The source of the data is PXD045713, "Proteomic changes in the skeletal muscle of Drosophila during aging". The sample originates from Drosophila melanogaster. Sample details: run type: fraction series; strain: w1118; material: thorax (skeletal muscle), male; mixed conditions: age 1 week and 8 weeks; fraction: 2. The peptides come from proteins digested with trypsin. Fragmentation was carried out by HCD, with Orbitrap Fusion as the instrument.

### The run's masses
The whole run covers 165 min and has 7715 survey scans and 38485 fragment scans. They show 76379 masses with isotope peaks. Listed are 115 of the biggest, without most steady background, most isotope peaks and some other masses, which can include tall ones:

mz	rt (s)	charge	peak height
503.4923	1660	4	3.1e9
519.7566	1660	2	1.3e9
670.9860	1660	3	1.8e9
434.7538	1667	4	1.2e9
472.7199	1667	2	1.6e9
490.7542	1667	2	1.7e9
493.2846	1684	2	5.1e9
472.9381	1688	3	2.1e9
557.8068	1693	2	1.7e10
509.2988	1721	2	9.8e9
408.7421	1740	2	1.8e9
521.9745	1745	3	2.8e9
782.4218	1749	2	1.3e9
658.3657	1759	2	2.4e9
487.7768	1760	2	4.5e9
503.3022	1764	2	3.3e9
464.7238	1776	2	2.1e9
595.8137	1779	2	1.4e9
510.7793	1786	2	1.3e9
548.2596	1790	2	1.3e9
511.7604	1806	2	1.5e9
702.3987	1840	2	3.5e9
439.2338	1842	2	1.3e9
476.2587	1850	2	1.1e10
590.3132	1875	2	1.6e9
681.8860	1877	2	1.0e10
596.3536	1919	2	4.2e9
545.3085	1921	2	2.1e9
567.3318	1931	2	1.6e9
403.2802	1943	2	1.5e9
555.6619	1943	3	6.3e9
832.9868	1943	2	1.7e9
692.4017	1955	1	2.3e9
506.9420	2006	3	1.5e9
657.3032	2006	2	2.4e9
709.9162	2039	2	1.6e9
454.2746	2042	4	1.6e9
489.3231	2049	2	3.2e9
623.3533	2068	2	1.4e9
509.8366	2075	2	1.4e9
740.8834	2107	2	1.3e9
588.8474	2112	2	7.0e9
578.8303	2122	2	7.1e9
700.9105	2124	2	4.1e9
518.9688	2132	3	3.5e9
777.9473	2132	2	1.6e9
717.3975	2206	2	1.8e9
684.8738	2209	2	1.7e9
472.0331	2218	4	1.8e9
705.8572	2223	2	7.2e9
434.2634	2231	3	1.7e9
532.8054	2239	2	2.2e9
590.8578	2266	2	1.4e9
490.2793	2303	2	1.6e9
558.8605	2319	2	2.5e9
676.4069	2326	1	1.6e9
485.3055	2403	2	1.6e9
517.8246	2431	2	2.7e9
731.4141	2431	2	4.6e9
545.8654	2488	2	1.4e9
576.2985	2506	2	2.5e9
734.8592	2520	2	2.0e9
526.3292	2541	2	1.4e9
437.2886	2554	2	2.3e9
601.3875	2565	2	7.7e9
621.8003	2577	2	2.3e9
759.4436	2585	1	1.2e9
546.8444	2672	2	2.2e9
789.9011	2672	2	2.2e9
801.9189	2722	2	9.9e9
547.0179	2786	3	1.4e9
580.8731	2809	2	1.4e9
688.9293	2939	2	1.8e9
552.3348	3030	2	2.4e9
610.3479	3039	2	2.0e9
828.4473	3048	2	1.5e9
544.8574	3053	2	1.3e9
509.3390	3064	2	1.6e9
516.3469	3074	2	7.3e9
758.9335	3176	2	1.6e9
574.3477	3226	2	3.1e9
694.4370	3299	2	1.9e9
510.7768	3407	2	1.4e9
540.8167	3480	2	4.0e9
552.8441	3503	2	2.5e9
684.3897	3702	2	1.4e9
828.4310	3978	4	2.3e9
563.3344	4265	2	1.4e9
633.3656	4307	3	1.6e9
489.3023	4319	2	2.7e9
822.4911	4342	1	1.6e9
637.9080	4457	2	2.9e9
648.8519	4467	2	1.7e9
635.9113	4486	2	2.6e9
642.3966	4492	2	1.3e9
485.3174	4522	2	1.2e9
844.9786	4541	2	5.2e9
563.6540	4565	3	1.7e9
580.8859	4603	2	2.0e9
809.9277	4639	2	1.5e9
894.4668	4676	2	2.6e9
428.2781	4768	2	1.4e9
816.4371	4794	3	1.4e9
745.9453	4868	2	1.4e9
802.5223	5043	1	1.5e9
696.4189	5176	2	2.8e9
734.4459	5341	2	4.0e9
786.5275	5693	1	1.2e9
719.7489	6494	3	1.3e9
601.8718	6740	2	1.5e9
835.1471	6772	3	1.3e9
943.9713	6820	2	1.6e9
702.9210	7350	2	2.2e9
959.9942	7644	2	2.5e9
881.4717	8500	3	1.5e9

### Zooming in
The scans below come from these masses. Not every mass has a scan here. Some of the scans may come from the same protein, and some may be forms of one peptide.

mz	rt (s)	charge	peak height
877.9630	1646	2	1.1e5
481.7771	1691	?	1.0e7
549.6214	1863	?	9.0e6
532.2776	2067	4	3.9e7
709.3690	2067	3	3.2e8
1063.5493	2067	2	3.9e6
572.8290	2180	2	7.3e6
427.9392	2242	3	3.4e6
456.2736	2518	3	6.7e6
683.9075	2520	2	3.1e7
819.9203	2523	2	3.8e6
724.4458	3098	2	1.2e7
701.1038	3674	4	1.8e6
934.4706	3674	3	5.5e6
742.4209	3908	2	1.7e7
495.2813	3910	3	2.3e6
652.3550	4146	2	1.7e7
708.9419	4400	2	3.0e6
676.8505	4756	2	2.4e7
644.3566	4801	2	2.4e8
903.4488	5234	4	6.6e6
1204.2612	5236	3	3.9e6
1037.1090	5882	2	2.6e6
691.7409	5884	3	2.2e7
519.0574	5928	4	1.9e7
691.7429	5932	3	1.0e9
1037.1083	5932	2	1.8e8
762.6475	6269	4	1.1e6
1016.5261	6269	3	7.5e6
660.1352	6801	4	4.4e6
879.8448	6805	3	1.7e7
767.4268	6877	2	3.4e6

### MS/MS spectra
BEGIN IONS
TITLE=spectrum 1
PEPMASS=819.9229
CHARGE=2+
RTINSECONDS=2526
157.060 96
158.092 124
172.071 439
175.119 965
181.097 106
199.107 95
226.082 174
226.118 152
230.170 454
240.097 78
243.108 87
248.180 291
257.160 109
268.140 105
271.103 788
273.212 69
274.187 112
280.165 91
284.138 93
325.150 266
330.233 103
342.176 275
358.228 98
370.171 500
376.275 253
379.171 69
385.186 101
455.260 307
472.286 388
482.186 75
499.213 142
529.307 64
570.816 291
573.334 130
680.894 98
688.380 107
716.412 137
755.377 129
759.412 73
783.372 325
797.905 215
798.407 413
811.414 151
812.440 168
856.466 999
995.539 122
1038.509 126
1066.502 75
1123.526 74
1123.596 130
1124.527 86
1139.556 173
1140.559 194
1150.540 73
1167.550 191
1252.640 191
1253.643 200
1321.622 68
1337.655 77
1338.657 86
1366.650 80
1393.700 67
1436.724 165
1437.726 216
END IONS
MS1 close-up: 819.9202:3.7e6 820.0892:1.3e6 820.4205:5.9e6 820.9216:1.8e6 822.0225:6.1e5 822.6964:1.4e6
Fragment annotation: [(157.060, "b2"), (158.092, "y1-NH3"), (172.071, "int GN"), (175.119, "y1"), (181.097, "int TP-H2O"), (199.107, "int TP"), (243.108, "a3"), (257.160, "y2-NH3"), (271.103, "b3"), (274.187, "y2"), (284.138, "int PW"), (342.176, "a4"), (370.171, "b4"), (385.186, "int PWT"), (455.260, "y4-NH3"), (472.286, "y4"), (482.186, "b5-NH3"), (499.213, "b5"), (570.816, "y9(2+)"), (573.334, "y5"), (755.377, "a7"), (759.412, "y6"), (783.372, "b7"), (856.466, "y7"), (995.539, "y8-NH3"), (1038.509, "a9"), (1066.502, "b9"), (1123.596, "y9-NH3"), (1139.556, "a10"), (1140.559, "a10 iso1"), (1167.550, "b10"), (1252.640, "y10-NH3"), (1253.643, "y10-NH3 iso1")]
Call: (ac)-GGNVEQRPWTPTVR
Assignment confidence: firm, 99%
Could also be: -

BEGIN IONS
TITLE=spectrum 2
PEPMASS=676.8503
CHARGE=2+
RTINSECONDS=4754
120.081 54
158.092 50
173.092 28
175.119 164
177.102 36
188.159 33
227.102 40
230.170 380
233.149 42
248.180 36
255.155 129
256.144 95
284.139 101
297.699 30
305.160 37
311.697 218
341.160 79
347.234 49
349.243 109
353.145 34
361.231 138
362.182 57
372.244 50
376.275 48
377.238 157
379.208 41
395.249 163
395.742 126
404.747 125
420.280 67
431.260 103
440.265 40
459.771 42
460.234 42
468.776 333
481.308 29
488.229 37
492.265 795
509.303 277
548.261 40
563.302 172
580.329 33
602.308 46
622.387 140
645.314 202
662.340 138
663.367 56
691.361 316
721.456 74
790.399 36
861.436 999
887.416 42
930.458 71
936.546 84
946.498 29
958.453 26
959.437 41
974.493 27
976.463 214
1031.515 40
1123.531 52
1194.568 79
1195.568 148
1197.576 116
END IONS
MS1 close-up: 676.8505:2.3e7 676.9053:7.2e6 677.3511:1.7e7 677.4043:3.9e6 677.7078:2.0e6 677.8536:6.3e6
Fragment annotation: [(120.081, "imm(F)"), (158.092, "y1-NH3"), (175.119, "y1"), (230.170, "tag ion"), (256.144, "int PW-CO"), (284.139, "int PW"), (305.160, "y2-NH3"), (341.160, "int PWG"), (349.243, "a1"), (362.182, "y3-NH3"), (377.238, "b1"), (379.208, "y3"), (488.229, "int PWGF"), (492.265, "b2"), (548.261, "y4-NH3"), (563.302, "b3"), (645.314, "y5-NH3"), (662.340, "y5"), (663.367, "a4"), (691.361, "b4"), (790.399, "y6"), (861.436, "y7"), (946.498, "a6"), (958.453, "y8-H2O"), (959.437, "y8-NH3"), (974.493, "b6"), (976.463, "y8"), (1031.515, "b7")]
Call: (tmt)-FDAQPWGFR
Assignment confidence: firm, 99%
Could also be: -

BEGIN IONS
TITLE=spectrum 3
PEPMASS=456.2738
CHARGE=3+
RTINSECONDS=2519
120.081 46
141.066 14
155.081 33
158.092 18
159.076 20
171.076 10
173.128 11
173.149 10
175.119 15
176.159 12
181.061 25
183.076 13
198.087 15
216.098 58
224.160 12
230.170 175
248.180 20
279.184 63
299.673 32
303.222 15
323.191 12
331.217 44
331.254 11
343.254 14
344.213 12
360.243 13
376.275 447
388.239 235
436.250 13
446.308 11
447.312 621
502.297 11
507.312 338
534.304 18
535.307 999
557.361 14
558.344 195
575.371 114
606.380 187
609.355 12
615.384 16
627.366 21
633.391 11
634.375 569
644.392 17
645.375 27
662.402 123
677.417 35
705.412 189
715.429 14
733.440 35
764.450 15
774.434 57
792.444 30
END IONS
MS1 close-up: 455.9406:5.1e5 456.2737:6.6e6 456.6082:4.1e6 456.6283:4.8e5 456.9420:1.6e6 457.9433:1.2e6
Fragment annotation: [(120.081, "imm(F)"), (141.066, "int AS-H2O"), (159.076, "int AS"), (198.087, "int SQ-H2O"), (216.098, "int SQ"), (224.160, "y2(2+)"), (230.170, "tag ion"), (303.222, "a1"), (323.191, "y4-NH3(2+)"), (331.217, "b1"), (360.243, "a2"), (376.275, "y1"), (388.239, "b2"), (447.312, "y2"), (507.312, "a3"), (535.307, "b3"), (557.361, "y3-H2O"), (558.344, "y3-NH3"), (575.371, "y3"), (606.380, "a4"), (634.375, "b4"), (644.392, "y4-H2O"), (645.375, "y4-NH3"), (662.402, "y4"), (677.417, "a5"), (705.412, "b5"), (715.429, "y5-H2O"), (733.440, "y5"), (764.450, "a6"), (774.434, "b6-H2O"), (792.444, "b6")]
Call: (tmt)-TGFVASQAK(tmt)
Assignment confidence: firm, 99%
Could also be: -

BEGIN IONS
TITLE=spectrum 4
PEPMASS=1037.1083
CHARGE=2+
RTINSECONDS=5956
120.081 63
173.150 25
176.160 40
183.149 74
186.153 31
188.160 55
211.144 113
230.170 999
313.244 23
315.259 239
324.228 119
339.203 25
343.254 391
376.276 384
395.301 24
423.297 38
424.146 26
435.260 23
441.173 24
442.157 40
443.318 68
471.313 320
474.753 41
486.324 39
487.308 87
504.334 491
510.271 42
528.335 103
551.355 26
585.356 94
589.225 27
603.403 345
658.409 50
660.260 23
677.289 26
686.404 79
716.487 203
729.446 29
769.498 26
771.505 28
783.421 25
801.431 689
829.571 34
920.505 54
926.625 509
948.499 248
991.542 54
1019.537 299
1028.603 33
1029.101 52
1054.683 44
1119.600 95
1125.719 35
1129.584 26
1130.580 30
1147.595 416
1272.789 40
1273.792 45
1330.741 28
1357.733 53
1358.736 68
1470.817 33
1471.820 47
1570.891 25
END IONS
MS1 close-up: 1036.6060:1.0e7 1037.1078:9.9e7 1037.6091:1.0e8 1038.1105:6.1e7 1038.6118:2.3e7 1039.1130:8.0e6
Fragment annotation: [(120.081, "imm(F)"), (183.149, "int PL-CO"), (211.144, "int PL"), (230.170, "tag ion"), (315.259, "a1"), (324.228, "int PLL"), (339.203, "int QPL"), (343.254, "b1"), (376.276, "y1"), (423.297, "int PLLV"), (443.318, "a2"), (471.313, "b2"), (486.324, "y2-H2O"), (487.308, "y2-NH3"), (504.334, "y2"), (528.335, "b3"), (551.355, "int PLLVQ"), (585.356, "b4"), (603.403, "y3"), (658.409, "a5"), (686.404, "b5"), (716.487, "y4"), (783.421, "b6-H2O"), (801.431, "b6"), (829.571, "y5"), (920.505, "a7"), (926.625, "y6"), (948.499, "b7"), (991.542, "a8"), (1019.537, "b8"), (1028.603, "prec-NH3(2+)"), (1029.101, "prec-NH3(2+) iso1"), (1054.683, "y7"), (1119.600, "a9"), (1125.719, "y8"), (1129.584, "b9-H2O"), (1130.580, "b9-H2O iso1"), (1147.595, "b9"), (1272.789, "y9"), (1273.792, "y9 iso1"), (1357.733, "b11"), (1358.736, "b11 iso1"), (1470.817, "b12"), (1471.820, "b12 iso1")]
Call: (tmt)-LQGGTDFAQPLLVQK(tmt)
Assignment confidence: firm, 99%
Could also be: -

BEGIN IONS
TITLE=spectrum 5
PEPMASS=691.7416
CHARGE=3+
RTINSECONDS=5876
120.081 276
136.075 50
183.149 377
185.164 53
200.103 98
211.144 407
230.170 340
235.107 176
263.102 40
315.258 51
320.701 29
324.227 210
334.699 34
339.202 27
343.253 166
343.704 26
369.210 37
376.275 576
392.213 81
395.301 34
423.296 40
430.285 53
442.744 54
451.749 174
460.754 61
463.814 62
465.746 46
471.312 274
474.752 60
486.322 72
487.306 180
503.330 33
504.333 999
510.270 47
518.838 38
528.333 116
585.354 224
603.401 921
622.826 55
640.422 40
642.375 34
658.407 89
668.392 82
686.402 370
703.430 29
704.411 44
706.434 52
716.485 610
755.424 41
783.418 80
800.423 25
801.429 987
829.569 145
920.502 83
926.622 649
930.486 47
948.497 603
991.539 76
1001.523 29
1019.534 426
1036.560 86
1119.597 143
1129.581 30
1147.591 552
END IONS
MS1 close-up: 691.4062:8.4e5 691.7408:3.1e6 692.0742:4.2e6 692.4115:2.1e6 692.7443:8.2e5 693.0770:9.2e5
Same neutral mass as scan 4, at another charge. The peaks in common include scan 4's b8, b9, y1, y2, y3, y4, y5 and y6.
Fragment annotation: [(120.081, "imm(F)"), (183.149, "int PL-CO"), (200.103, "int AQ"), (211.144, "int PL"), (230.170, "tag ion"), (235.107, "int DF-CO"), (263.102, "int DF"), (315.258, "a1"), (324.227, "int PLL"), (339.202, "int QPL"), (343.253, "b1"), (376.275, "y1"), (423.296, "int PLLV"), (463.814, "y6(2+)"), (471.312, "b2"), (486.322, "y2-H2O"), (487.306, "y2-NH3"), (504.333, "y2"), (528.333, "b3"), (585.354, "b4"), (603.401, "y3"), (658.407, "a5"), (668.392, "b5-H2O"), (686.402, "b5"), (716.485, "y4"), (783.418, "b6-H2O"), (801.429, "b6"), (829.569, "y5"), (920.502, "a7"), (926.622, "y6"), (930.486, "b7-H2O"), (948.497, "b7"), (991.539, "a8"), (1001.523, "b8-H2O"), (1019.534, "b8"), (1119.597, "a9"), (1129.581, "b9-H2O"), (1147.591, "b9")]
Call: (tmt)-LQGGTDFAQPLLVQK(tmt)
Assignment confidence: firm, 99%
Could also be: -

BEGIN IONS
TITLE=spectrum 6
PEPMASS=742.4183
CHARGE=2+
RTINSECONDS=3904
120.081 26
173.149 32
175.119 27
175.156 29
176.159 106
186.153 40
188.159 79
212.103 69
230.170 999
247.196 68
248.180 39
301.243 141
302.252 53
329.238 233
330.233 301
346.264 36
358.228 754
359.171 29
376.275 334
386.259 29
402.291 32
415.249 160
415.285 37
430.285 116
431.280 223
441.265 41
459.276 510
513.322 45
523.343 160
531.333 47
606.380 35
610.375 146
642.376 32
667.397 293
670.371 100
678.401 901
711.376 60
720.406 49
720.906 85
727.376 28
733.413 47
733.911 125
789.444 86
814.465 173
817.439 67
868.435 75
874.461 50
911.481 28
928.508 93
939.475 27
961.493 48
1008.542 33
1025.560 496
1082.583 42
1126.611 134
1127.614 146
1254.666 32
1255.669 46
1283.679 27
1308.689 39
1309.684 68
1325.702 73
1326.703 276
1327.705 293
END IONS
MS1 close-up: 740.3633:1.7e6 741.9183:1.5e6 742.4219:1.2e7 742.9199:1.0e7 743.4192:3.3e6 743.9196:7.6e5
Fragment annotation: [(120.081, "imm(F)"), (212.103, "int PN"), (230.170, "tag ion"), (330.233, "a1"), (358.228, "b1"), (359.171, "int PNF"), (376.275, "y1"), (431.280, "a2"), (441.265, "b2-H2O"), (459.276, "b2"), (523.343, "y2"), (610.375, "y3"), (642.376, "a4"), (667.397, "y4"), (670.371, "b4"), (733.413, "prec-H2O(2+)"), (733.911, "prec-NH3(2+)"), (789.444, "a5"), (814.465, "y5"), (817.439, "b5"), (874.461, "b6"), (911.481, "y6-NH3"), (928.508, "y6"), (961.493, "b7"), (1008.542, "y7-NH3"), (1025.560, "y7"), (1126.611, "y8"), (1127.614, "y8 iso1")]
Call: (tmt)-QTPNFGSFK(tmt)
Assignment confidence: firm, 99%
Could also be: -

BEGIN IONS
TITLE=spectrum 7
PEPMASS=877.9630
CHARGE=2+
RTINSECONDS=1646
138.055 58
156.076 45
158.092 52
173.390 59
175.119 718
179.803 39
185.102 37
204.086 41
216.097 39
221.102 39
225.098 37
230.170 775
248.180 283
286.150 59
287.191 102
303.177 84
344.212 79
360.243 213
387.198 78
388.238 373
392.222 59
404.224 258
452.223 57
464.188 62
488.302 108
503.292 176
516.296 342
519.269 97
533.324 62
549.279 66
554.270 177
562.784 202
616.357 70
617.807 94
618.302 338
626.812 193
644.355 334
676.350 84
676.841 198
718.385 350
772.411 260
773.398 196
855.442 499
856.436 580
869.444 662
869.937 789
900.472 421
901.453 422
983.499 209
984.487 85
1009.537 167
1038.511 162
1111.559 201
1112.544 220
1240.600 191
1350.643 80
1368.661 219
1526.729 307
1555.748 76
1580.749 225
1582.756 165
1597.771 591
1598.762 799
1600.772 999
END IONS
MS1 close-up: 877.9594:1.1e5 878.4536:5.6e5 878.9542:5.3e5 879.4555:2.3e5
Fragment annotation: [(158.092, "y1-NH3"), (175.119, "y1"), (216.097, "int SQ"), (225.098, "int HS"), (230.170, "tag ion"), (286.150, "y2-NH3"), (287.191, "b1"), (303.177, "y2"), (360.243, "a2"), (387.198, "y3-NH3"), (388.238, "b2"), (404.224, "y3"), (452.223, "int HSQV"), (488.302, "a3"), (503.292, "y4"), (516.296, "b3"), (519.269, "b7(2+)"), (554.270, "b8-NH3(2+)"), (562.784, "b8(2+)"), (616.357, "a4"), (617.807, "b9-H2O(2+)"), (618.302, "b9-NH3(2+)"), (626.812, "b9(2+)"), (644.355, "b4"), (676.350, "b10(2+)"), (718.385, "y6"), (772.411, "b5"), (855.442, "y7"), (869.444, "prec-NH3(2+)"), (900.472, "b6"), (983.499, "y8"), (1111.559, "y9"), (1350.643, "y11-NH3")]
Call: (tmt)-GTQQQQHSQVTQR
Assignment confidence: good, 90%
Could also be: -

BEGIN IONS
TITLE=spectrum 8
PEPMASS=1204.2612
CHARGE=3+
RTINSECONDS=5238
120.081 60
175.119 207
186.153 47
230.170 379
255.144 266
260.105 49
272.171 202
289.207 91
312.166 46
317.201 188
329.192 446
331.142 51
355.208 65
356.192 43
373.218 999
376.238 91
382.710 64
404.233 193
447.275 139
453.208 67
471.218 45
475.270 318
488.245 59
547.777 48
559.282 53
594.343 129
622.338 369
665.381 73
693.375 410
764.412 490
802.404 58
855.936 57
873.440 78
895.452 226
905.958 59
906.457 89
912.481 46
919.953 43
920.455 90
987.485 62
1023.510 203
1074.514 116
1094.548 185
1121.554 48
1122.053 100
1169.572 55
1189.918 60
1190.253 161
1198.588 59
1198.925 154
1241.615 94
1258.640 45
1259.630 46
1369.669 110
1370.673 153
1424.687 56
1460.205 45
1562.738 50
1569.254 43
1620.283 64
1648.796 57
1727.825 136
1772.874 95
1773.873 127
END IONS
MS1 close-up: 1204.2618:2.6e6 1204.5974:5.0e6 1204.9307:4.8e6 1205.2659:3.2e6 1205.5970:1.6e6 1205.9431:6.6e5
Fragment annotation: [(120.081, "imm(F)"), (175.119, "y1"), (230.170, "tag ion"), (255.144, "y2-NH3"), (260.105, "int MQ"), (272.171, "y2"), (289.207, "a1"), (317.201, "b1"), (331.142, "int AMQ"), (355.208, "y3-H2O"), (356.192, "y3-NH3"), (373.218, "y3"), (376.238, "a2"), (404.233, "b2"), (447.275, "a3"), (471.218, "y4-NH3"), (475.270, "b3"), (488.245, "y4"), (559.282, "y5"), (594.343, "a4"), (622.338, "b4"), (665.381, "a5"), (693.375, "b5"), (764.412, "b6"), (802.404, "y8"), (873.440, "y9"), (895.452, "b7"), (919.953, "b15(2+)"), (920.455, "b15(2+) iso1"), (987.485, "y10"), (1023.510, "b8"), (1074.514, "y11"), (1094.548, "b9"), (1121.554, "y22(2+)"), (1122.053, "y22(2+) iso1"), (1198.588, "prec-NH3(3+)"), (1198.925, "prec-NH3(3+) iso1"), (1241.615, "b10"), (1369.669, "b11"), (1370.673, "y14-H2O"), (1424.687, "b26-H2O(2+)"), (1562.738, "y16"), (1772.874, "y18"), (1773.873, "y18 iso1")]
Call: (tmt)-SSAFAAMQAFQPSREPLSSNTVSNAGSVADTPR
Assignment confidence: firm, 99%
Could also be: -

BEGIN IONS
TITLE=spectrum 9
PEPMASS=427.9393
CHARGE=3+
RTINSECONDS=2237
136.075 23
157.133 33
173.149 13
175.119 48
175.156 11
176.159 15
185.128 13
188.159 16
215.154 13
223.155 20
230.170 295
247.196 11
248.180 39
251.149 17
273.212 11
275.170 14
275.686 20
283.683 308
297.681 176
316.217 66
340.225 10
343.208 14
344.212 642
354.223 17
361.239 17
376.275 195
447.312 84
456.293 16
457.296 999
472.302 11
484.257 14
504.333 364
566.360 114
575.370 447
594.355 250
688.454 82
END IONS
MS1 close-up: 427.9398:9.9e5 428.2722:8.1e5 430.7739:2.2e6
Fragment annotation: [(157.133, "int LA-CO"), (185.128, "int LA"), (223.155, "int IH-CO"), (230.170, "tag ion"), (251.149, "int IH"), (297.681, "b3(2+)"), (316.217, "a1"), (344.212, "b1"), (354.223, "b4(2+)"), (376.275, "y1"), (447.312, "y2"), (457.296, "b2"), (504.333, "y3"), (566.360, "a3"), (575.370, "y4"), (594.355, "b3"), (688.454, "y5")]
Call: (tmt)-NIHLAGAK(tmt)
Assignment confidence: firm, 99%
Could also be: -

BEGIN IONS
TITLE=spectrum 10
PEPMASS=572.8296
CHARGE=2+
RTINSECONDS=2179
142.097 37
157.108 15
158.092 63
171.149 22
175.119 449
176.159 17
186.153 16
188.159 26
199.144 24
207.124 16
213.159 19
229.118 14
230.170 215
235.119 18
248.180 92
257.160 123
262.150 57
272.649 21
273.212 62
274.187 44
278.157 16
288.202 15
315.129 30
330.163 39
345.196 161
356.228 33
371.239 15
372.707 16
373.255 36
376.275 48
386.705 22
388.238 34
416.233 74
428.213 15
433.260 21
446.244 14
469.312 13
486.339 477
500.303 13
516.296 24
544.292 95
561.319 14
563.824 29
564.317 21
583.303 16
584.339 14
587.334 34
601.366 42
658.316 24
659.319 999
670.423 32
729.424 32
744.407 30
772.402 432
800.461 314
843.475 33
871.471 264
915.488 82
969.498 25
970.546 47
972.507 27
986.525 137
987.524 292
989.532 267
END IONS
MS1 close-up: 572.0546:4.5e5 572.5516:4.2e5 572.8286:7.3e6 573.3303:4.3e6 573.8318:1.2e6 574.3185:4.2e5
Fragment annotation: [(157.108, "y1-H2O"), (158.092, "y1-NH3"), (171.149, "int VV-CO"), (175.119, "y1"), (199.144, "int VV"), (213.159, "int IV"), (229.118, "int DI"), (230.170, "tag ion"), (257.160, "y2-NH3"), (274.187, "y2"), (315.129, "int AQD"), (345.196, "b1"), (356.228, "y3-NH3"), (373.255, "y3"), (388.238, "a2"), (416.233, "b2"), (428.213, "int AQDI"), (469.312, "y4-NH3"), (486.339, "y4"), (516.296, "a3"), (544.292, "b3"), (563.824, "prec-H2O(2+)"), (564.317, "prec-NH3(2+)"), (584.339, "y5-NH3"), (601.366, "y5"), (659.319, "b4"), (729.424, "y6"), (744.407, "a5"), (772.402, "b5"), (800.461, "y7"), (843.475, "a6"), (871.471, "b6"), (970.546, "b7")]
Call: (tmt)-DAQDIVVR
Assignment confidence: firm, 99%
Could also be: -

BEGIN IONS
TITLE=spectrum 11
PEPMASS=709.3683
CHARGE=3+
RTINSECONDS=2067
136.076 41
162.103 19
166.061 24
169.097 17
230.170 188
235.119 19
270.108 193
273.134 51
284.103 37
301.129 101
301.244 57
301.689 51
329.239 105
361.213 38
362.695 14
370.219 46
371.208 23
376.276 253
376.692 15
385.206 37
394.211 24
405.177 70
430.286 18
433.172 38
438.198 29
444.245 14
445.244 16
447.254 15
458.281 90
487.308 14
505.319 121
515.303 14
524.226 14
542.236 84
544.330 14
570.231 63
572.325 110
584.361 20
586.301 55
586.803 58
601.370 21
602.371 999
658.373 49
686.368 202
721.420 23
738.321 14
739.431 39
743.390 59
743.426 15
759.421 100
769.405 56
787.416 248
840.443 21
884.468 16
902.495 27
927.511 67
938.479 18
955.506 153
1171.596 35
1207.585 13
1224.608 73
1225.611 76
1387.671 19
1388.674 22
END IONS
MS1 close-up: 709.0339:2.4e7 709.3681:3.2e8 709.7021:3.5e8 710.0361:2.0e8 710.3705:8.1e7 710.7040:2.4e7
Fragment annotation: [(136.076, "imm(Y)"), (169.097, "int PA"), (230.170, "tag ion"), (235.119, "int HP"), (270.108, "int PGD"), (273.134, "int YH-CO"), (301.129, "int YH"), (301.244, "a1"), (301.689, "y3(2+)"), (329.239, "b1"), (361.213, "y4-H2O(2+)"), (370.219, "y4(2+)"), (376.276, "y1"), (430.286, "a2"), (433.172, "int PGDY"), (438.198, "int PAPGD"), (458.281, "b2"), (487.308, "y2-H2O"), (505.319, "y2"), (544.330, "a3"), (570.231, "int PGDYH"), (572.325, "b3"), (584.361, "y3-H2O"), (586.301, "y8(2+)"), (586.803, "y8(2+) iso1"), (602.371, "y3"), (658.373, "a4"), (686.368, "b4"), (721.420, "y4-H2O"), (739.431, "y4"), (759.421, "a5"), (769.405, "b5-H2O"), (787.416, "b5"), (884.468, "b6"), (902.495, "y5"), (927.511, "a7"), (938.479, "b7-NH3"), (955.506, "b7"), (1171.596, "y8"), (1207.585, "b10-NH3"), (1224.608, "b10"), (1225.611, "y9-NH3"), (1387.671, "b11"), (1388.674, "b11 iso1")]
Call: (tmt)-VENNTPAPGDYHPEK(tmt)
Assignment confidence: firm, 99%
Could also be: -

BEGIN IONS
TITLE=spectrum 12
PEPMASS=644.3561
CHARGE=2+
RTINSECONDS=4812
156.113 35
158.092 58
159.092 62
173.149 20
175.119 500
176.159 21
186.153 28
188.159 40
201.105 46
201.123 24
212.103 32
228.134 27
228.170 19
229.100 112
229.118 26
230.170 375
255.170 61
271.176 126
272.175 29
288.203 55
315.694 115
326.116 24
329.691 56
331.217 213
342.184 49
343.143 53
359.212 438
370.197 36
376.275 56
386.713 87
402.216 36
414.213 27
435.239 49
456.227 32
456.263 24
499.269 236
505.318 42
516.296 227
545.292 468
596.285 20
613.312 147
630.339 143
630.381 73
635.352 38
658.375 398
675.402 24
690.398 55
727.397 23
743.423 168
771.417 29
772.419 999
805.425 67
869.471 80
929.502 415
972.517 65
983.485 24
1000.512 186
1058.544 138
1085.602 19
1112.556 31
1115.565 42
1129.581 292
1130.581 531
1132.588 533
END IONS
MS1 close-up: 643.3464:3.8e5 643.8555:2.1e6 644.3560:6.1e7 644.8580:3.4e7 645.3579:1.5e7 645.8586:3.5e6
Fragment annotation: [(158.092, "y1-NH3"), (159.092, "imm(W)"), (175.119, "y1"), (201.105, "int PM-CO"), (212.103, "int NP"), (228.134, "int IN"), (229.100, "int PM"), (230.170, "tag ion"), (271.176, "y2-NH3"), (288.203, "y2"), (331.217, "a1"), (342.184, "int PMI"), (343.143, "int NPM"), (359.212, "b1"), (402.216, "y3-NH3"), (414.213, "int WIN"), (456.227, "int INPM"), (499.269, "y4-NH3"), (516.296, "y4"), (545.292, "b2"), (613.312, "y5-NH3"), (630.339, "y5"), (630.381, "a3"), (635.352, "prec-H2O(2+)"), (658.375, "b3"), (743.423, "y6"), (772.419, "b4"), (869.471, "b5"), (929.502, "y7"), (972.517, "a6"), (983.485, "b6-NH3"), (1000.512, "b6")]
Call: (tmt)-EWINPMIR
Assignment confidence: firm, 99%
Could also be: -

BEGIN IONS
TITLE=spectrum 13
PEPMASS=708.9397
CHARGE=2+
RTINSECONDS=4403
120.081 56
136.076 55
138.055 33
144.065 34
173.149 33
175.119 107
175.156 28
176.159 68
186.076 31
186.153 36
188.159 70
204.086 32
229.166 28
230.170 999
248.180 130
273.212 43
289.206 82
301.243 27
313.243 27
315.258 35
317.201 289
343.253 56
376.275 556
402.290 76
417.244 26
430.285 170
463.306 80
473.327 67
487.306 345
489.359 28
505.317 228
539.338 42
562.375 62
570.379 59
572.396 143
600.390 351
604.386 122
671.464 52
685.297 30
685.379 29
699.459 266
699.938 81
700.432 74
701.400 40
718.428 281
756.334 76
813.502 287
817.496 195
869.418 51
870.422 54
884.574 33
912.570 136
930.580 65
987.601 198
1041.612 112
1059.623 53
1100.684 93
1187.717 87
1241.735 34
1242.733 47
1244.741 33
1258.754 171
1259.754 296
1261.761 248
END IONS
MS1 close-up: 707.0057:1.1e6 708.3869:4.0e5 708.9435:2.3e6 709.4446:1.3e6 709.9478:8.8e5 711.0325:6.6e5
Fragment annotation: [(230.170, "tag ion"), (289.206, "a1"), (317.201, "b1"), (376.275, "y1"), (402.290, "a2"), (430.285, "b2"), (487.306, "b3"), (505.317, "y2"), (572.396, "a4"), (600.390, "b4"), (604.386, "y3"), (671.464, "a5"), (699.459, "b5"), (699.938, "prec-H2O(2+)"), (700.432, "prec-NH3(2+)"), (701.400, "y4-NH3"), (718.428, "y4"), (813.502, "b6"), (817.496, "y5"), (884.574, "a7"), (912.570, "b7"), (930.580, "y6"), (987.601, "y7"), (1041.612, "b8"), (1100.684, "y8")]
Call: (tmt)-SLGLVNVEK(tmt)
Assignment confidence: good, 90%
Could also be: -

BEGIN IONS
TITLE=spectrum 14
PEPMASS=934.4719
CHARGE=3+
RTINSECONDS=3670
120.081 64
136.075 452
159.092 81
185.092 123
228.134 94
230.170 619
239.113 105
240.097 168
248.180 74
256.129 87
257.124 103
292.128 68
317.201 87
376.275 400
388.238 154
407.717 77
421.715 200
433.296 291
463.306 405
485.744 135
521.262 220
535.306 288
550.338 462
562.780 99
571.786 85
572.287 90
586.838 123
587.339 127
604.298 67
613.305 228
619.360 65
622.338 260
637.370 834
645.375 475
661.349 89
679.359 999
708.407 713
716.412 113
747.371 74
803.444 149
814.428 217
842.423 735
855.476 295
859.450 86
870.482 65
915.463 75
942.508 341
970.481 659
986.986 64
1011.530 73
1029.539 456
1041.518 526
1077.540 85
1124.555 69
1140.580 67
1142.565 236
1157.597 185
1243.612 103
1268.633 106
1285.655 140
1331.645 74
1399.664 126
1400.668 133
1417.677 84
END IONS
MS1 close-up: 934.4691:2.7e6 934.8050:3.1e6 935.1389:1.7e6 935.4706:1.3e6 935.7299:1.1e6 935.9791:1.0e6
Fragment annotation: [(120.081, "imm(F)"), (136.075, "imm(Y)"), (228.134, "int VQ"), (230.170, "tag ion"), (257.124, "int QQ"), (292.128, "int YQ"), (317.201, "b1"), (376.275, "y1"), (388.238, "b2"), (463.306, "y2"), (535.306, "b3"), (550.338, "y3"), (619.360, "y4-H2O"), (622.338, "b4"), (637.370, "y4"), (661.349, "b5-H2O"), (679.359, "b5"), (708.407, "y5"), (814.428, "a6"), (842.423, "b6"), (855.476, "y6"), (942.508, "y7"), (970.481, "b7"), (1011.530, "y8-H2O"), (1029.539, "y8"), (1041.518, "b8"), (1124.555, "b9-H2O"), (1140.580, "y9-NH3"), (1142.565, "b9"), (1157.597, "y9"), (1243.612, "b10"), (1268.633, "y10-NH3"), (1285.655, "y10"), (1399.664, "b12-H2O"), (1400.668, "b12-H2O iso1"), (1417.677, "b12")]
Call: (tmt)-SAFSGYQATTSSVQQSSFASSSK(tmt)
Assignment confidence: firm, 99%
Could also be: -

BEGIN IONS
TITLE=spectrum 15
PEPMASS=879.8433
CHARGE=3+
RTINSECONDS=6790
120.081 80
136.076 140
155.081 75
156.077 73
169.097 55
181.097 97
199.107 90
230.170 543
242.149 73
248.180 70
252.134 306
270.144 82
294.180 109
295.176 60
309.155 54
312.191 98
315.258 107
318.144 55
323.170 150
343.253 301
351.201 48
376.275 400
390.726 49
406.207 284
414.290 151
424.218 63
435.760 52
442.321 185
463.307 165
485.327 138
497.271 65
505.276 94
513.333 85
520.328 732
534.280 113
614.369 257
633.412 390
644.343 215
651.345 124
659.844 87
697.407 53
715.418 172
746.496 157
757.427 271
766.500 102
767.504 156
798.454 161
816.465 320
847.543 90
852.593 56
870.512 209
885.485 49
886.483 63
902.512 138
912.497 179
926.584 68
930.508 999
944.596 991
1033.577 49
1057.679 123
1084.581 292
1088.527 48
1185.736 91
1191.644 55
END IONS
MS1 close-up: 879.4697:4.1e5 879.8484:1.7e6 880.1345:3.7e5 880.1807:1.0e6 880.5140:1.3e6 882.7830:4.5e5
Fragment annotation: [(155.081, "int PG"), (169.097, "int PA"), (181.097, "int PT-H2O"), (199.107, "int PT"), (230.170, "tag ion"), (242.149, "int QL"), (252.134, "int PGP"), (270.144, "int PAT"), (294.180, "int LPT-H2O"), (312.191, "int LPT"), (315.258, "a1"), (323.170, "int PGPA"), (343.253, "b1"), (376.275, "y1"), (414.290, "b2"), (424.218, "int PGPAT"), (463.307, "y2"), (485.327, "b3"), (497.271, "int PATVQ"), (520.328, "y3"), (614.369, "b4"), (633.412, "y4"), (697.407, "b5-H2O"), (715.418, "b5"), (746.496, "y5"), (798.454, "b6-H2O"), (816.465, "b6"), (847.543, "y6"), (902.512, "a7"), (912.497, "b7-H2O"), (926.584, "y7-H2O"), (930.508, "b7"), (944.596, "y7"), (1057.679, "y8"), (1084.581, "b9"), (1185.736, "y9")]
Call: (tmt)-IAAETTNPGPATVQLPTLIGSK(tmt)
Assignment confidence: firm, 99%
Could also be: -

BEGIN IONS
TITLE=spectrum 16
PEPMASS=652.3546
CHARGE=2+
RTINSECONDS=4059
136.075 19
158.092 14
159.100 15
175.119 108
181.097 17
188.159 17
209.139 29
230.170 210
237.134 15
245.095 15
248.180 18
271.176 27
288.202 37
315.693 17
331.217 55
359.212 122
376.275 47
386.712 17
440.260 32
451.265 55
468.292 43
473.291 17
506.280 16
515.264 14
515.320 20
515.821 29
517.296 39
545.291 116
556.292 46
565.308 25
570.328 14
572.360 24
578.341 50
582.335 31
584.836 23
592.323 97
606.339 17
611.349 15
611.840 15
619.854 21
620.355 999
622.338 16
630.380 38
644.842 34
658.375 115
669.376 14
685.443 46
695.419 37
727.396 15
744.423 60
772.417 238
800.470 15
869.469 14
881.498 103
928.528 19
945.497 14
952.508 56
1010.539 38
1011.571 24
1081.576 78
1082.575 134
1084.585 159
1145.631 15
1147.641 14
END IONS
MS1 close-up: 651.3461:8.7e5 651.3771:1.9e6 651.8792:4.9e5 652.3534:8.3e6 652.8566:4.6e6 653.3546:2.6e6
Against scan 12, the neutral mass is about 16.00 Da heavier. Recurring here: that scan's b1, b2, b3, b4, b5, y1 and y2. Moved by the same mass: that scan's y7 to 945.497.
Fragment annotation: [(158.092, "y1-NH3"), (175.119, "y1"), (230.170, "tag ion"), (271.176, "y2-NH3"), (288.202, "y2"), (331.217, "a1"), (359.212, "b1"), (468.292, "y4-CH4SO"), (515.264, "y4-NH3"), (517.296, "a2"), (545.291, "b2"), (582.335, "y5-CH4SO"), (620.355, "prec-CH4SO(2+)"), (630.380, "a3"), (658.375, "b3"), (695.419, "y6-CH4SO"), (744.423, "a4"), (772.417, "b4"), (869.469, "b5"), (881.498, "y7-CH4SO"), (945.497, "y7"), (952.508, "b6-CH4SO")]
Call: (tmt)-EWINPM(ox)IR
Assignment confidence: firm, 99%
Could also be: -

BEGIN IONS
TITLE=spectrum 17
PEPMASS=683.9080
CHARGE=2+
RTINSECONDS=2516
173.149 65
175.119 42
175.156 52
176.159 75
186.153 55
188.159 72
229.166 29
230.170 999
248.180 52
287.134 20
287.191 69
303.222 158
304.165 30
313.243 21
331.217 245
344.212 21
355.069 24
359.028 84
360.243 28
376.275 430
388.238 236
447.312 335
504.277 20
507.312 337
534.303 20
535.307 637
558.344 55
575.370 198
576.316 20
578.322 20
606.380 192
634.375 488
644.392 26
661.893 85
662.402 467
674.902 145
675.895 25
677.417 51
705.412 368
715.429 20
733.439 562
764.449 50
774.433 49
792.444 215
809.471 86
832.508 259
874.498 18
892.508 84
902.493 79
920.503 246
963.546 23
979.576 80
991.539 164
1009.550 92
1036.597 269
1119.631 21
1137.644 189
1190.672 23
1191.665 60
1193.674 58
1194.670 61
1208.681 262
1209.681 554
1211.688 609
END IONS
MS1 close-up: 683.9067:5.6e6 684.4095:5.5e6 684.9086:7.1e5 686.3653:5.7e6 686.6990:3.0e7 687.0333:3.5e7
Same neutral mass as scan 3, in a different charge state and at about the same time. The peaks in common include that scan's b4, b5, b6, y1, y2, y3, y4 and y5.
Fragment annotation: [(230.170, "tag ion"), (287.134, "int ASQ"), (303.222, "a1"), (304.165, "int GFV"), (331.217, "b1"), (360.243, "a2"), (376.275, "y1"), (388.238, "b2"), (447.312, "y2"), (507.312, "a3"), (535.307, "b3"), (558.344, "y3-NH3"), (575.370, "y3"), (606.380, "a4"), (634.375, "b4"), (644.392, "y4-H2O"), (662.402, "y4"), (674.902, "prec-H2O(2+)"), (677.417, "a5"), (705.412, "b5"), (715.429, "y5-H2O"), (733.439, "y5"), (764.449, "a6"), (774.433, "b6-H2O"), (792.444, "b6"), (832.508, "y6"), (892.508, "a7"), (902.493, "b7-H2O"), (920.503, "b7"), (963.546, "a8"), (979.576, "y7"), (991.539, "b8"), (1036.597, "y8")]
Call: (tmt)-TGFVASQAK(tmt)
Assignment confidence: firm, 99%
Could also be: -

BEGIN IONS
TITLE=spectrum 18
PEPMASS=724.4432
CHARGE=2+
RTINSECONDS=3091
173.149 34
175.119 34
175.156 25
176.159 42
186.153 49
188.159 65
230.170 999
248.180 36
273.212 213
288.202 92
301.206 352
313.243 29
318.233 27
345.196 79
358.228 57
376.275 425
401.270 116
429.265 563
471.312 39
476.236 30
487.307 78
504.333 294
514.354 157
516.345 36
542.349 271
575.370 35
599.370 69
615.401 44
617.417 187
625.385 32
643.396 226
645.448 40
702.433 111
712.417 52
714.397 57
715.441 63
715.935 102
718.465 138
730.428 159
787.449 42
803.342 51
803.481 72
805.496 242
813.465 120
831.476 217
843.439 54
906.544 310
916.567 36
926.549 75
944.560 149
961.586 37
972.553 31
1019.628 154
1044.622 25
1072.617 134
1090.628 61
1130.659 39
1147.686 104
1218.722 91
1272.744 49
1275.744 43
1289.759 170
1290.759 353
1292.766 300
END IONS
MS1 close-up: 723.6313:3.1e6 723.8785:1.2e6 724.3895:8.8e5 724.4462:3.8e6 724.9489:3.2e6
Fragment annotation: [(230.170, "tag ion"), (273.212, "a1"), (301.206, "b1"), (376.275, "y1"), (401.270, "a2"), (429.265, "b2"), (487.307, "y2-NH3"), (504.333, "y2"), (514.354, "a3"), (542.349, "b3"), (615.401, "a4"), (617.417, "y3"), (625.385, "b4-H2O"), (643.396, "b4"), (702.433, "a5"), (712.417, "b5-H2O"), (715.441, "prec-H2O(2+)"), (715.935, "prec-NH3(2+)"), (718.465, "y4"), (730.428, "b5"), (803.481, "a6"), (805.496, "y5"), (813.465, "b6-H2O"), (831.476, "b6"), (906.544, "y6"), (916.567, "a7"), (926.549, "b7-H2O"), (944.560, "b7"), (1019.628, "y7"), (1044.622, "a8"), (1072.617, "b8"), (1130.659, "y8-NH3"), (1147.686, "y8")]
Call: (tmt)-AQLTSTLQK(tmt)
Assignment confidence: good, 90%
Could also be: -

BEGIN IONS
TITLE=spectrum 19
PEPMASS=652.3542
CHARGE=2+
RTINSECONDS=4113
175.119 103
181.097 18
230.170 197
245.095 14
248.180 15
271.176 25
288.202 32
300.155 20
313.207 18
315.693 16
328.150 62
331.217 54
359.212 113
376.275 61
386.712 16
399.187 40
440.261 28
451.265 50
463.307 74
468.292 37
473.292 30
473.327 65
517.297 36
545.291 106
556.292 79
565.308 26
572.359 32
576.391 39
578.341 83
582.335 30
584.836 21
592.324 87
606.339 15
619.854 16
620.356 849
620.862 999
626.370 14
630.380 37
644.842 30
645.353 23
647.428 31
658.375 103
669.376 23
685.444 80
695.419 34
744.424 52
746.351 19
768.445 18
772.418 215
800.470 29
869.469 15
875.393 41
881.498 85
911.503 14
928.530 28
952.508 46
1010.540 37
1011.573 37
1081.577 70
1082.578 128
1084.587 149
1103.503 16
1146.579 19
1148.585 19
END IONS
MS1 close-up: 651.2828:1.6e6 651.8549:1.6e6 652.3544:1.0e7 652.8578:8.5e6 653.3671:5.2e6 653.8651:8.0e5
Same precursor as scan 16. Recurring here: scan 16's b1, b2, b3, b4, b5, y1 and y2.
Fragment annotation: [(175.119, "y1"), (230.170, "tag ion"), (271.176, "y2-NH3"), (288.202, "y2"), (331.217, "a1"), (359.212, "b1"), (468.292, "y4-CH4SO"), (517.297, "a2"), (545.291, "b2"), (582.335, "y5-CH4SO"), (620.356, "prec-CH4SO(2+)"), (620.862, "prec-CH4SO(2+) iso1"), (630.380, "a3"), (658.375, "b3"), (695.419, "y6-CH4SO"), (744.424, "a4"), (772.418, "b4"), (869.469, "b5"), (881.498, "y7-CH4SO"), (952.508, "b6-CH4SO")]
Call: (tmt)-EWINPM(ox)IR
Assignment confidence: firm, 99%
Could also be: -

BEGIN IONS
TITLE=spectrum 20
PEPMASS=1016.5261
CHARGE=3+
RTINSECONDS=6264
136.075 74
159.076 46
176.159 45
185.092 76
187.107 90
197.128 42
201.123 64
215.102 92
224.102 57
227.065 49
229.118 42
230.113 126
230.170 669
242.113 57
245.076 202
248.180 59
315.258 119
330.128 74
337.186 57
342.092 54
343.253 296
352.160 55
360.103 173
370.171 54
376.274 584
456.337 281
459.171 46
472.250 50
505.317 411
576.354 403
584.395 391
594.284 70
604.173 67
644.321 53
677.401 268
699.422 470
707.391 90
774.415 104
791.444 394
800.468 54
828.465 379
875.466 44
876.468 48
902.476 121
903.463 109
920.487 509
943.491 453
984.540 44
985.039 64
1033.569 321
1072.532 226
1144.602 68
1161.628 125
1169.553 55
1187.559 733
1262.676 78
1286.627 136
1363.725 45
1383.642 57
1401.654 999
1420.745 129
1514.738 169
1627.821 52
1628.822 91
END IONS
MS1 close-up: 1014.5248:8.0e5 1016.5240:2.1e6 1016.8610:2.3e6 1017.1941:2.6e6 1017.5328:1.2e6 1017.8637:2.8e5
Fragment annotation: [(159.076, "int GT"), (187.107, "int DV-CO"), (201.123, "int DI-CO"), (215.102, "int DV"), (227.065, "int DE-H2O"), (229.118, "int DI"), (230.113, "int TQ"), (230.170, "tag ion"), (245.076, "int DE"), (315.258, "a1"), (330.128, "int DVD"), (342.092, "int DED-H2O"), (343.253, "b1"), (360.103, "int DED"), (376.274, "y1"), (456.337, "b2"), (459.171, "int DEDV"), (505.317, "y2"), (576.354, "y3"), (584.395, "b3"), (677.401, "y4"), (699.422, "b4"), (774.415, "y5-NH3"), (791.444, "y5"), (800.468, "a5"), (828.465, "b5"), (902.476, "y6-H2O"), (903.463, "y6-NH3"), (920.487, "y6"), (943.491, "b6"), (1033.569, "y7"), (1072.532, "b7"), (1144.602, "y8-NH3"), (1161.628, "y8"), (1169.553, "b8-H2O"), (1187.559, "b8"), (1262.676, "y9"), (1286.627, "b9"), (1363.725, "y10"), (1383.642, "b10-H2O"), (1401.654, "b10"), (1420.745, "y11"), (1514.738, "b11"), (1627.821, "b12"), (1628.822, "b12 iso1")]
Call: (tmt)-ILQDEDEDVDILGTTQIENTAEK(tmt)
Assignment confidence: firm, 99%
Could also be: -

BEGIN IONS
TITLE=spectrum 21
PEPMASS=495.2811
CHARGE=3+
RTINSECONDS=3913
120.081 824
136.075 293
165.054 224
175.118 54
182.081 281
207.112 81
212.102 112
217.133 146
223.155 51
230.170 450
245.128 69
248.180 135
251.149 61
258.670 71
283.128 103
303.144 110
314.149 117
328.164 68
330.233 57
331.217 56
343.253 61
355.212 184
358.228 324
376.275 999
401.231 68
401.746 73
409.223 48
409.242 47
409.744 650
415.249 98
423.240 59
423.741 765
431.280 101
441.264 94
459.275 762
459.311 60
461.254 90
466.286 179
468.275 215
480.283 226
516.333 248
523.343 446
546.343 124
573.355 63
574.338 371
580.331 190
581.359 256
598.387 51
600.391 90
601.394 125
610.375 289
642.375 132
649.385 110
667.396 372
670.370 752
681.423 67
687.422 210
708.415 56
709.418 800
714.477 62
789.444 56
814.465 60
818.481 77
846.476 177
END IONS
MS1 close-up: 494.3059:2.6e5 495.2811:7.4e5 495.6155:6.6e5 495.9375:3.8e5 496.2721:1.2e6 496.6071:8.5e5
Same neutral mass as scan 6, at another charge and at about the same time. Shared peaks include that scan's b1, b2, b4, y1, y2, y3, y4 and y5.
Fragment annotation: [(120.081, "imm(F)"), (230.170, "tag ion"), (330.233, "a1"), (358.228, "b1"), (376.275, "y1"), (431.280, "a2"), (441.264, "b2-H2O"), (459.275, "b2"), (523.343, "y2"), (610.375, "y3"), (642.375, "a4"), (649.385, "y4-H2O"), (667.396, "y4"), (670.370, "b4"), (814.465, "y5")]
Call: (tmt)-QTPNFGSFK(tmt)
Assignment confidence: firm, 99%
Could also be: -

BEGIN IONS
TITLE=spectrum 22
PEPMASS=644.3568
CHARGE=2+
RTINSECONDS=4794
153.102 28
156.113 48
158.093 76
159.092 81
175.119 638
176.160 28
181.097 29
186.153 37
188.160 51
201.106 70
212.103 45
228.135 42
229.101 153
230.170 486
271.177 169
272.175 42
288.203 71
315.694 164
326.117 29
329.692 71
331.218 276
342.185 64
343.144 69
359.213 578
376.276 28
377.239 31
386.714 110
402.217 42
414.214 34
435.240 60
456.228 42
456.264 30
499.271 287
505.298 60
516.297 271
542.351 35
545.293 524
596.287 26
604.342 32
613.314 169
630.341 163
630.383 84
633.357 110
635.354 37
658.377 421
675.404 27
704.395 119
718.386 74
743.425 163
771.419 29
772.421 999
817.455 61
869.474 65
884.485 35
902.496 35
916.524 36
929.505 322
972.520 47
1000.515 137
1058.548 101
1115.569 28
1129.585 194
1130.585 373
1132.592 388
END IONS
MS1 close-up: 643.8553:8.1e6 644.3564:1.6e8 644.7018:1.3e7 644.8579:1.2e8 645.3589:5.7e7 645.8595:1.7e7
The same precursor as scan 12 and at about the same time. Shared peaks include scan 12's b5, b6, y1, y2, y4, y5, y6 and y7.
Fragment annotation: [(158.093, "y1-NH3"), (159.092, "imm(W)"), (175.119, "y1"), (201.106, "int PM-CO"), (212.103, "int NP"), (228.135, "int IN"), (229.101, "int PM"), (230.170, "tag ion"), (271.177, "y2-NH3"), (288.203, "y2"), (331.218, "a1"), (342.185, "int PMI"), (343.144, "int NPM"), (359.213, "b1"), (402.217, "y3-NH3"), (414.214, "int WIN"), (456.228, "int INPM"), (499.271, "y4-NH3"), (516.297, "y4"), (545.293, "b2"), (613.314, "y5-NH3"), (630.341, "y5"), (630.383, "a3"), (635.354, "prec-H2O(2+)"), (658.377, "b3"), (743.425, "y6"), (772.421, "b4"), (869.474, "b5"), (929.505, "y7"), (972.520, "a6"), (1000.515, "b6")]
Call: (tmt)-EWINPMIR
Assignment confidence: firm, 99%
Could also be: -

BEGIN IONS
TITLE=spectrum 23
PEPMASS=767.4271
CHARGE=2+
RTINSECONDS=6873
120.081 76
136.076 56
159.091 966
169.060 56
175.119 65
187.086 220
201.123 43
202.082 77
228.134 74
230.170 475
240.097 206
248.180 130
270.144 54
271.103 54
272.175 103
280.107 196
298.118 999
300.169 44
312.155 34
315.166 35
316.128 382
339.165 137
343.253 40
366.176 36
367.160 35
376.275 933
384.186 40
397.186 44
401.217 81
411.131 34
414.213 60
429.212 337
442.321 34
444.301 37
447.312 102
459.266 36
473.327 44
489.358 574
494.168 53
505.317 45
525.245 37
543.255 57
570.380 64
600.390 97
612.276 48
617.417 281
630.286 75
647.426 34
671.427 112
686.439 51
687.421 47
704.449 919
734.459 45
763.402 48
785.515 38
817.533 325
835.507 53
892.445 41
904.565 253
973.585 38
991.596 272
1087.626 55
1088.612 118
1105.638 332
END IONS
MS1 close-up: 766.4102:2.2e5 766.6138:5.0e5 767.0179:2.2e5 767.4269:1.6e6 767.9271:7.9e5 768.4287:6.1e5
Fragment annotation: [(159.091, "imm(W)"), (201.123, "int SL"), (202.082, "int NS"), (228.134, "int LN"), (230.170, "tag ion"), (272.175, "int WL-CO"), (298.118, "b2-H2O"), (300.169, "int WL"), (315.166, "int LNS"), (316.128, "b2"), (376.275, "y1"), (401.217, "a3"), (414.213, "int WLN"), (429.212, "b3"), (489.358, "y2"), (525.245, "b4-H2O"), (543.255, "b4"), (600.390, "y3-NH3"), (612.276, "b5-H2O"), (617.417, "y3"), (630.286, "b5"), (686.439, "y4-H2O"), (687.421, "y4-NH3"), (704.449, "y4"), (817.533, "y5"), (904.565, "y6"), (973.585, "y7-H2O"), (991.596, "y7"), (1087.626, "y8-H2O"), (1088.612, "y8-NH3"), (1105.638, "y8")]
Call: (ac)-SWLNSSLSQLK(tmt)
Assignment confidence: firm, 99%
Could also be: -

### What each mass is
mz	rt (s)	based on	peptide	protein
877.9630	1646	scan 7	(tmt)-GTQQQQHSQVTQR	Zasp52
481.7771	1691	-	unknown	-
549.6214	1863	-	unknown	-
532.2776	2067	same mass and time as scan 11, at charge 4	(tmt)-VENNTPAPGDYHPEK(tmt)	Uncharacterized protein, isoform I (M9PB71)
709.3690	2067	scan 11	(tmt)-VENNTPAPGDYHPEK(tmt)	Uncharacterized protein, isoform I (M9PB71)
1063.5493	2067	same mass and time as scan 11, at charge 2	(tmt)-VENNTPAPGDYHPEK(tmt)	Uncharacterized protein, isoform I (M9PB71)
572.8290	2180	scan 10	(tmt)-DAQDIVVR	Zasp52
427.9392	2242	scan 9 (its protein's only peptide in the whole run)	(tmt)-NIHLAGAK(tmt)	Asap (rests on one peptide)
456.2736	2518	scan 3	(tmt)-TGFVASQAK(tmt)	Zasp52
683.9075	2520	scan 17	(tmt)-TGFVASQAK(tmt)	Zasp52
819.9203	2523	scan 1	(ac)-GGNVEQRPWTPTVR	Uncharacterized protein, isoform I (M9PB71)
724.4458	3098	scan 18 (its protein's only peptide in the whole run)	(tmt)-AQLTSTLQK(tmt)	Ufl1 (rests on one peptide)
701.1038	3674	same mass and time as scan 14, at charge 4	(tmt)-SAFSGYQATTSSVQQSSFASSSK(tmt)	Zasp52
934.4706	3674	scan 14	(tmt)-SAFSGYQATTSSVQQSSFASSSK(tmt)	Zasp52
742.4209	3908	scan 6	(tmt)-QTPNFGSFK(tmt)	Aminopeptidase (Q95SR0)
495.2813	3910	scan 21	(tmt)-QTPNFGSFK(tmt)	Aminopeptidase (Q95SR0)
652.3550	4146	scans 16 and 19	(tmt)-EWINPM(ox)IR	Zasp52
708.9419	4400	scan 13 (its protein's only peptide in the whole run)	(tmt)-SLGLVNVEK(tmt)	trmt44 (rests on one peptide)
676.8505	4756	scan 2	(tmt)-FDAQPWGFR	Zasp52
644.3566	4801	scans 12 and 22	(tmt)-EWINPMIR	Zasp52
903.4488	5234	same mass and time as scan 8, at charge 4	(tmt)-SSAFAAMQAFQPSREPLSSNTVSNAGSVADTPR	Zasp52
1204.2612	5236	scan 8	(tmt)-SSAFAAMQAFQPSREPLSSNTVSNAGSVADTPR	Zasp52
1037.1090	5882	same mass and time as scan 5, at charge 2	(tmt)-LQGGTDFAQPLLVQK(tmt)	Zasp52
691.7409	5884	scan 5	(tmt)-LQGGTDFAQPLLVQK(tmt)	Zasp52
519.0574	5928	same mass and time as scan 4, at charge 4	(tmt)-LQGGTDFAQPLLVQK(tmt)	Zasp52
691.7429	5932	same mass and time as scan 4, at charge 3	(tmt)-LQGGTDFAQPLLVQK(tmt)	Zasp52
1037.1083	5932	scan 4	(tmt)-LQGGTDFAQPLLVQK(tmt)	Zasp52
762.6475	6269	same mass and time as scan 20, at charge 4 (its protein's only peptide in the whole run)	(tmt)-ILQDEDEDVDILGTTQIENTAEK(tmt)	indra (rests on one peptide)
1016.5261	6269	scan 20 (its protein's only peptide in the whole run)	(tmt)-ILQDEDEDVDILGTTQIENTAEK(tmt)	indra (rests on one peptide)
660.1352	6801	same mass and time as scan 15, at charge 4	(tmt)-IAAETTNPGPATVQLPTLIGSK(tmt)	Uncharacterized protein, isoform I (M9PB71)
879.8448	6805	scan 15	(tmt)-IAAETTNPGPATVQLPTLIGSK(tmt)	Uncharacterized protein, isoform I (M9PB71)
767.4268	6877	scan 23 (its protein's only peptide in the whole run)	(ac)-SWLNSSLSQLK(tmt)	Gmap (rests on one peptide)

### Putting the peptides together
- Scans 1, 11 and 15: 3 peptides of Uncharacterized protein, isoform I (Dmel\CG8086, M9PB71). These scans cover residues 28-41, 45-66 and 559-573 of its 1603 residues.
- Scans 2, 3, 4, 5, 7, 8, 10, 12, 14, 16, 17, 19 and 22: 8 peptides of PDZ and LIM domain protein Zasp (Zasp52, A1ZA47). These scans cover residues 14-37, 70-77, 860-867, 1100-1132, 1246-1258, 1738-1746 and 1831-1853 of its 2194 residues.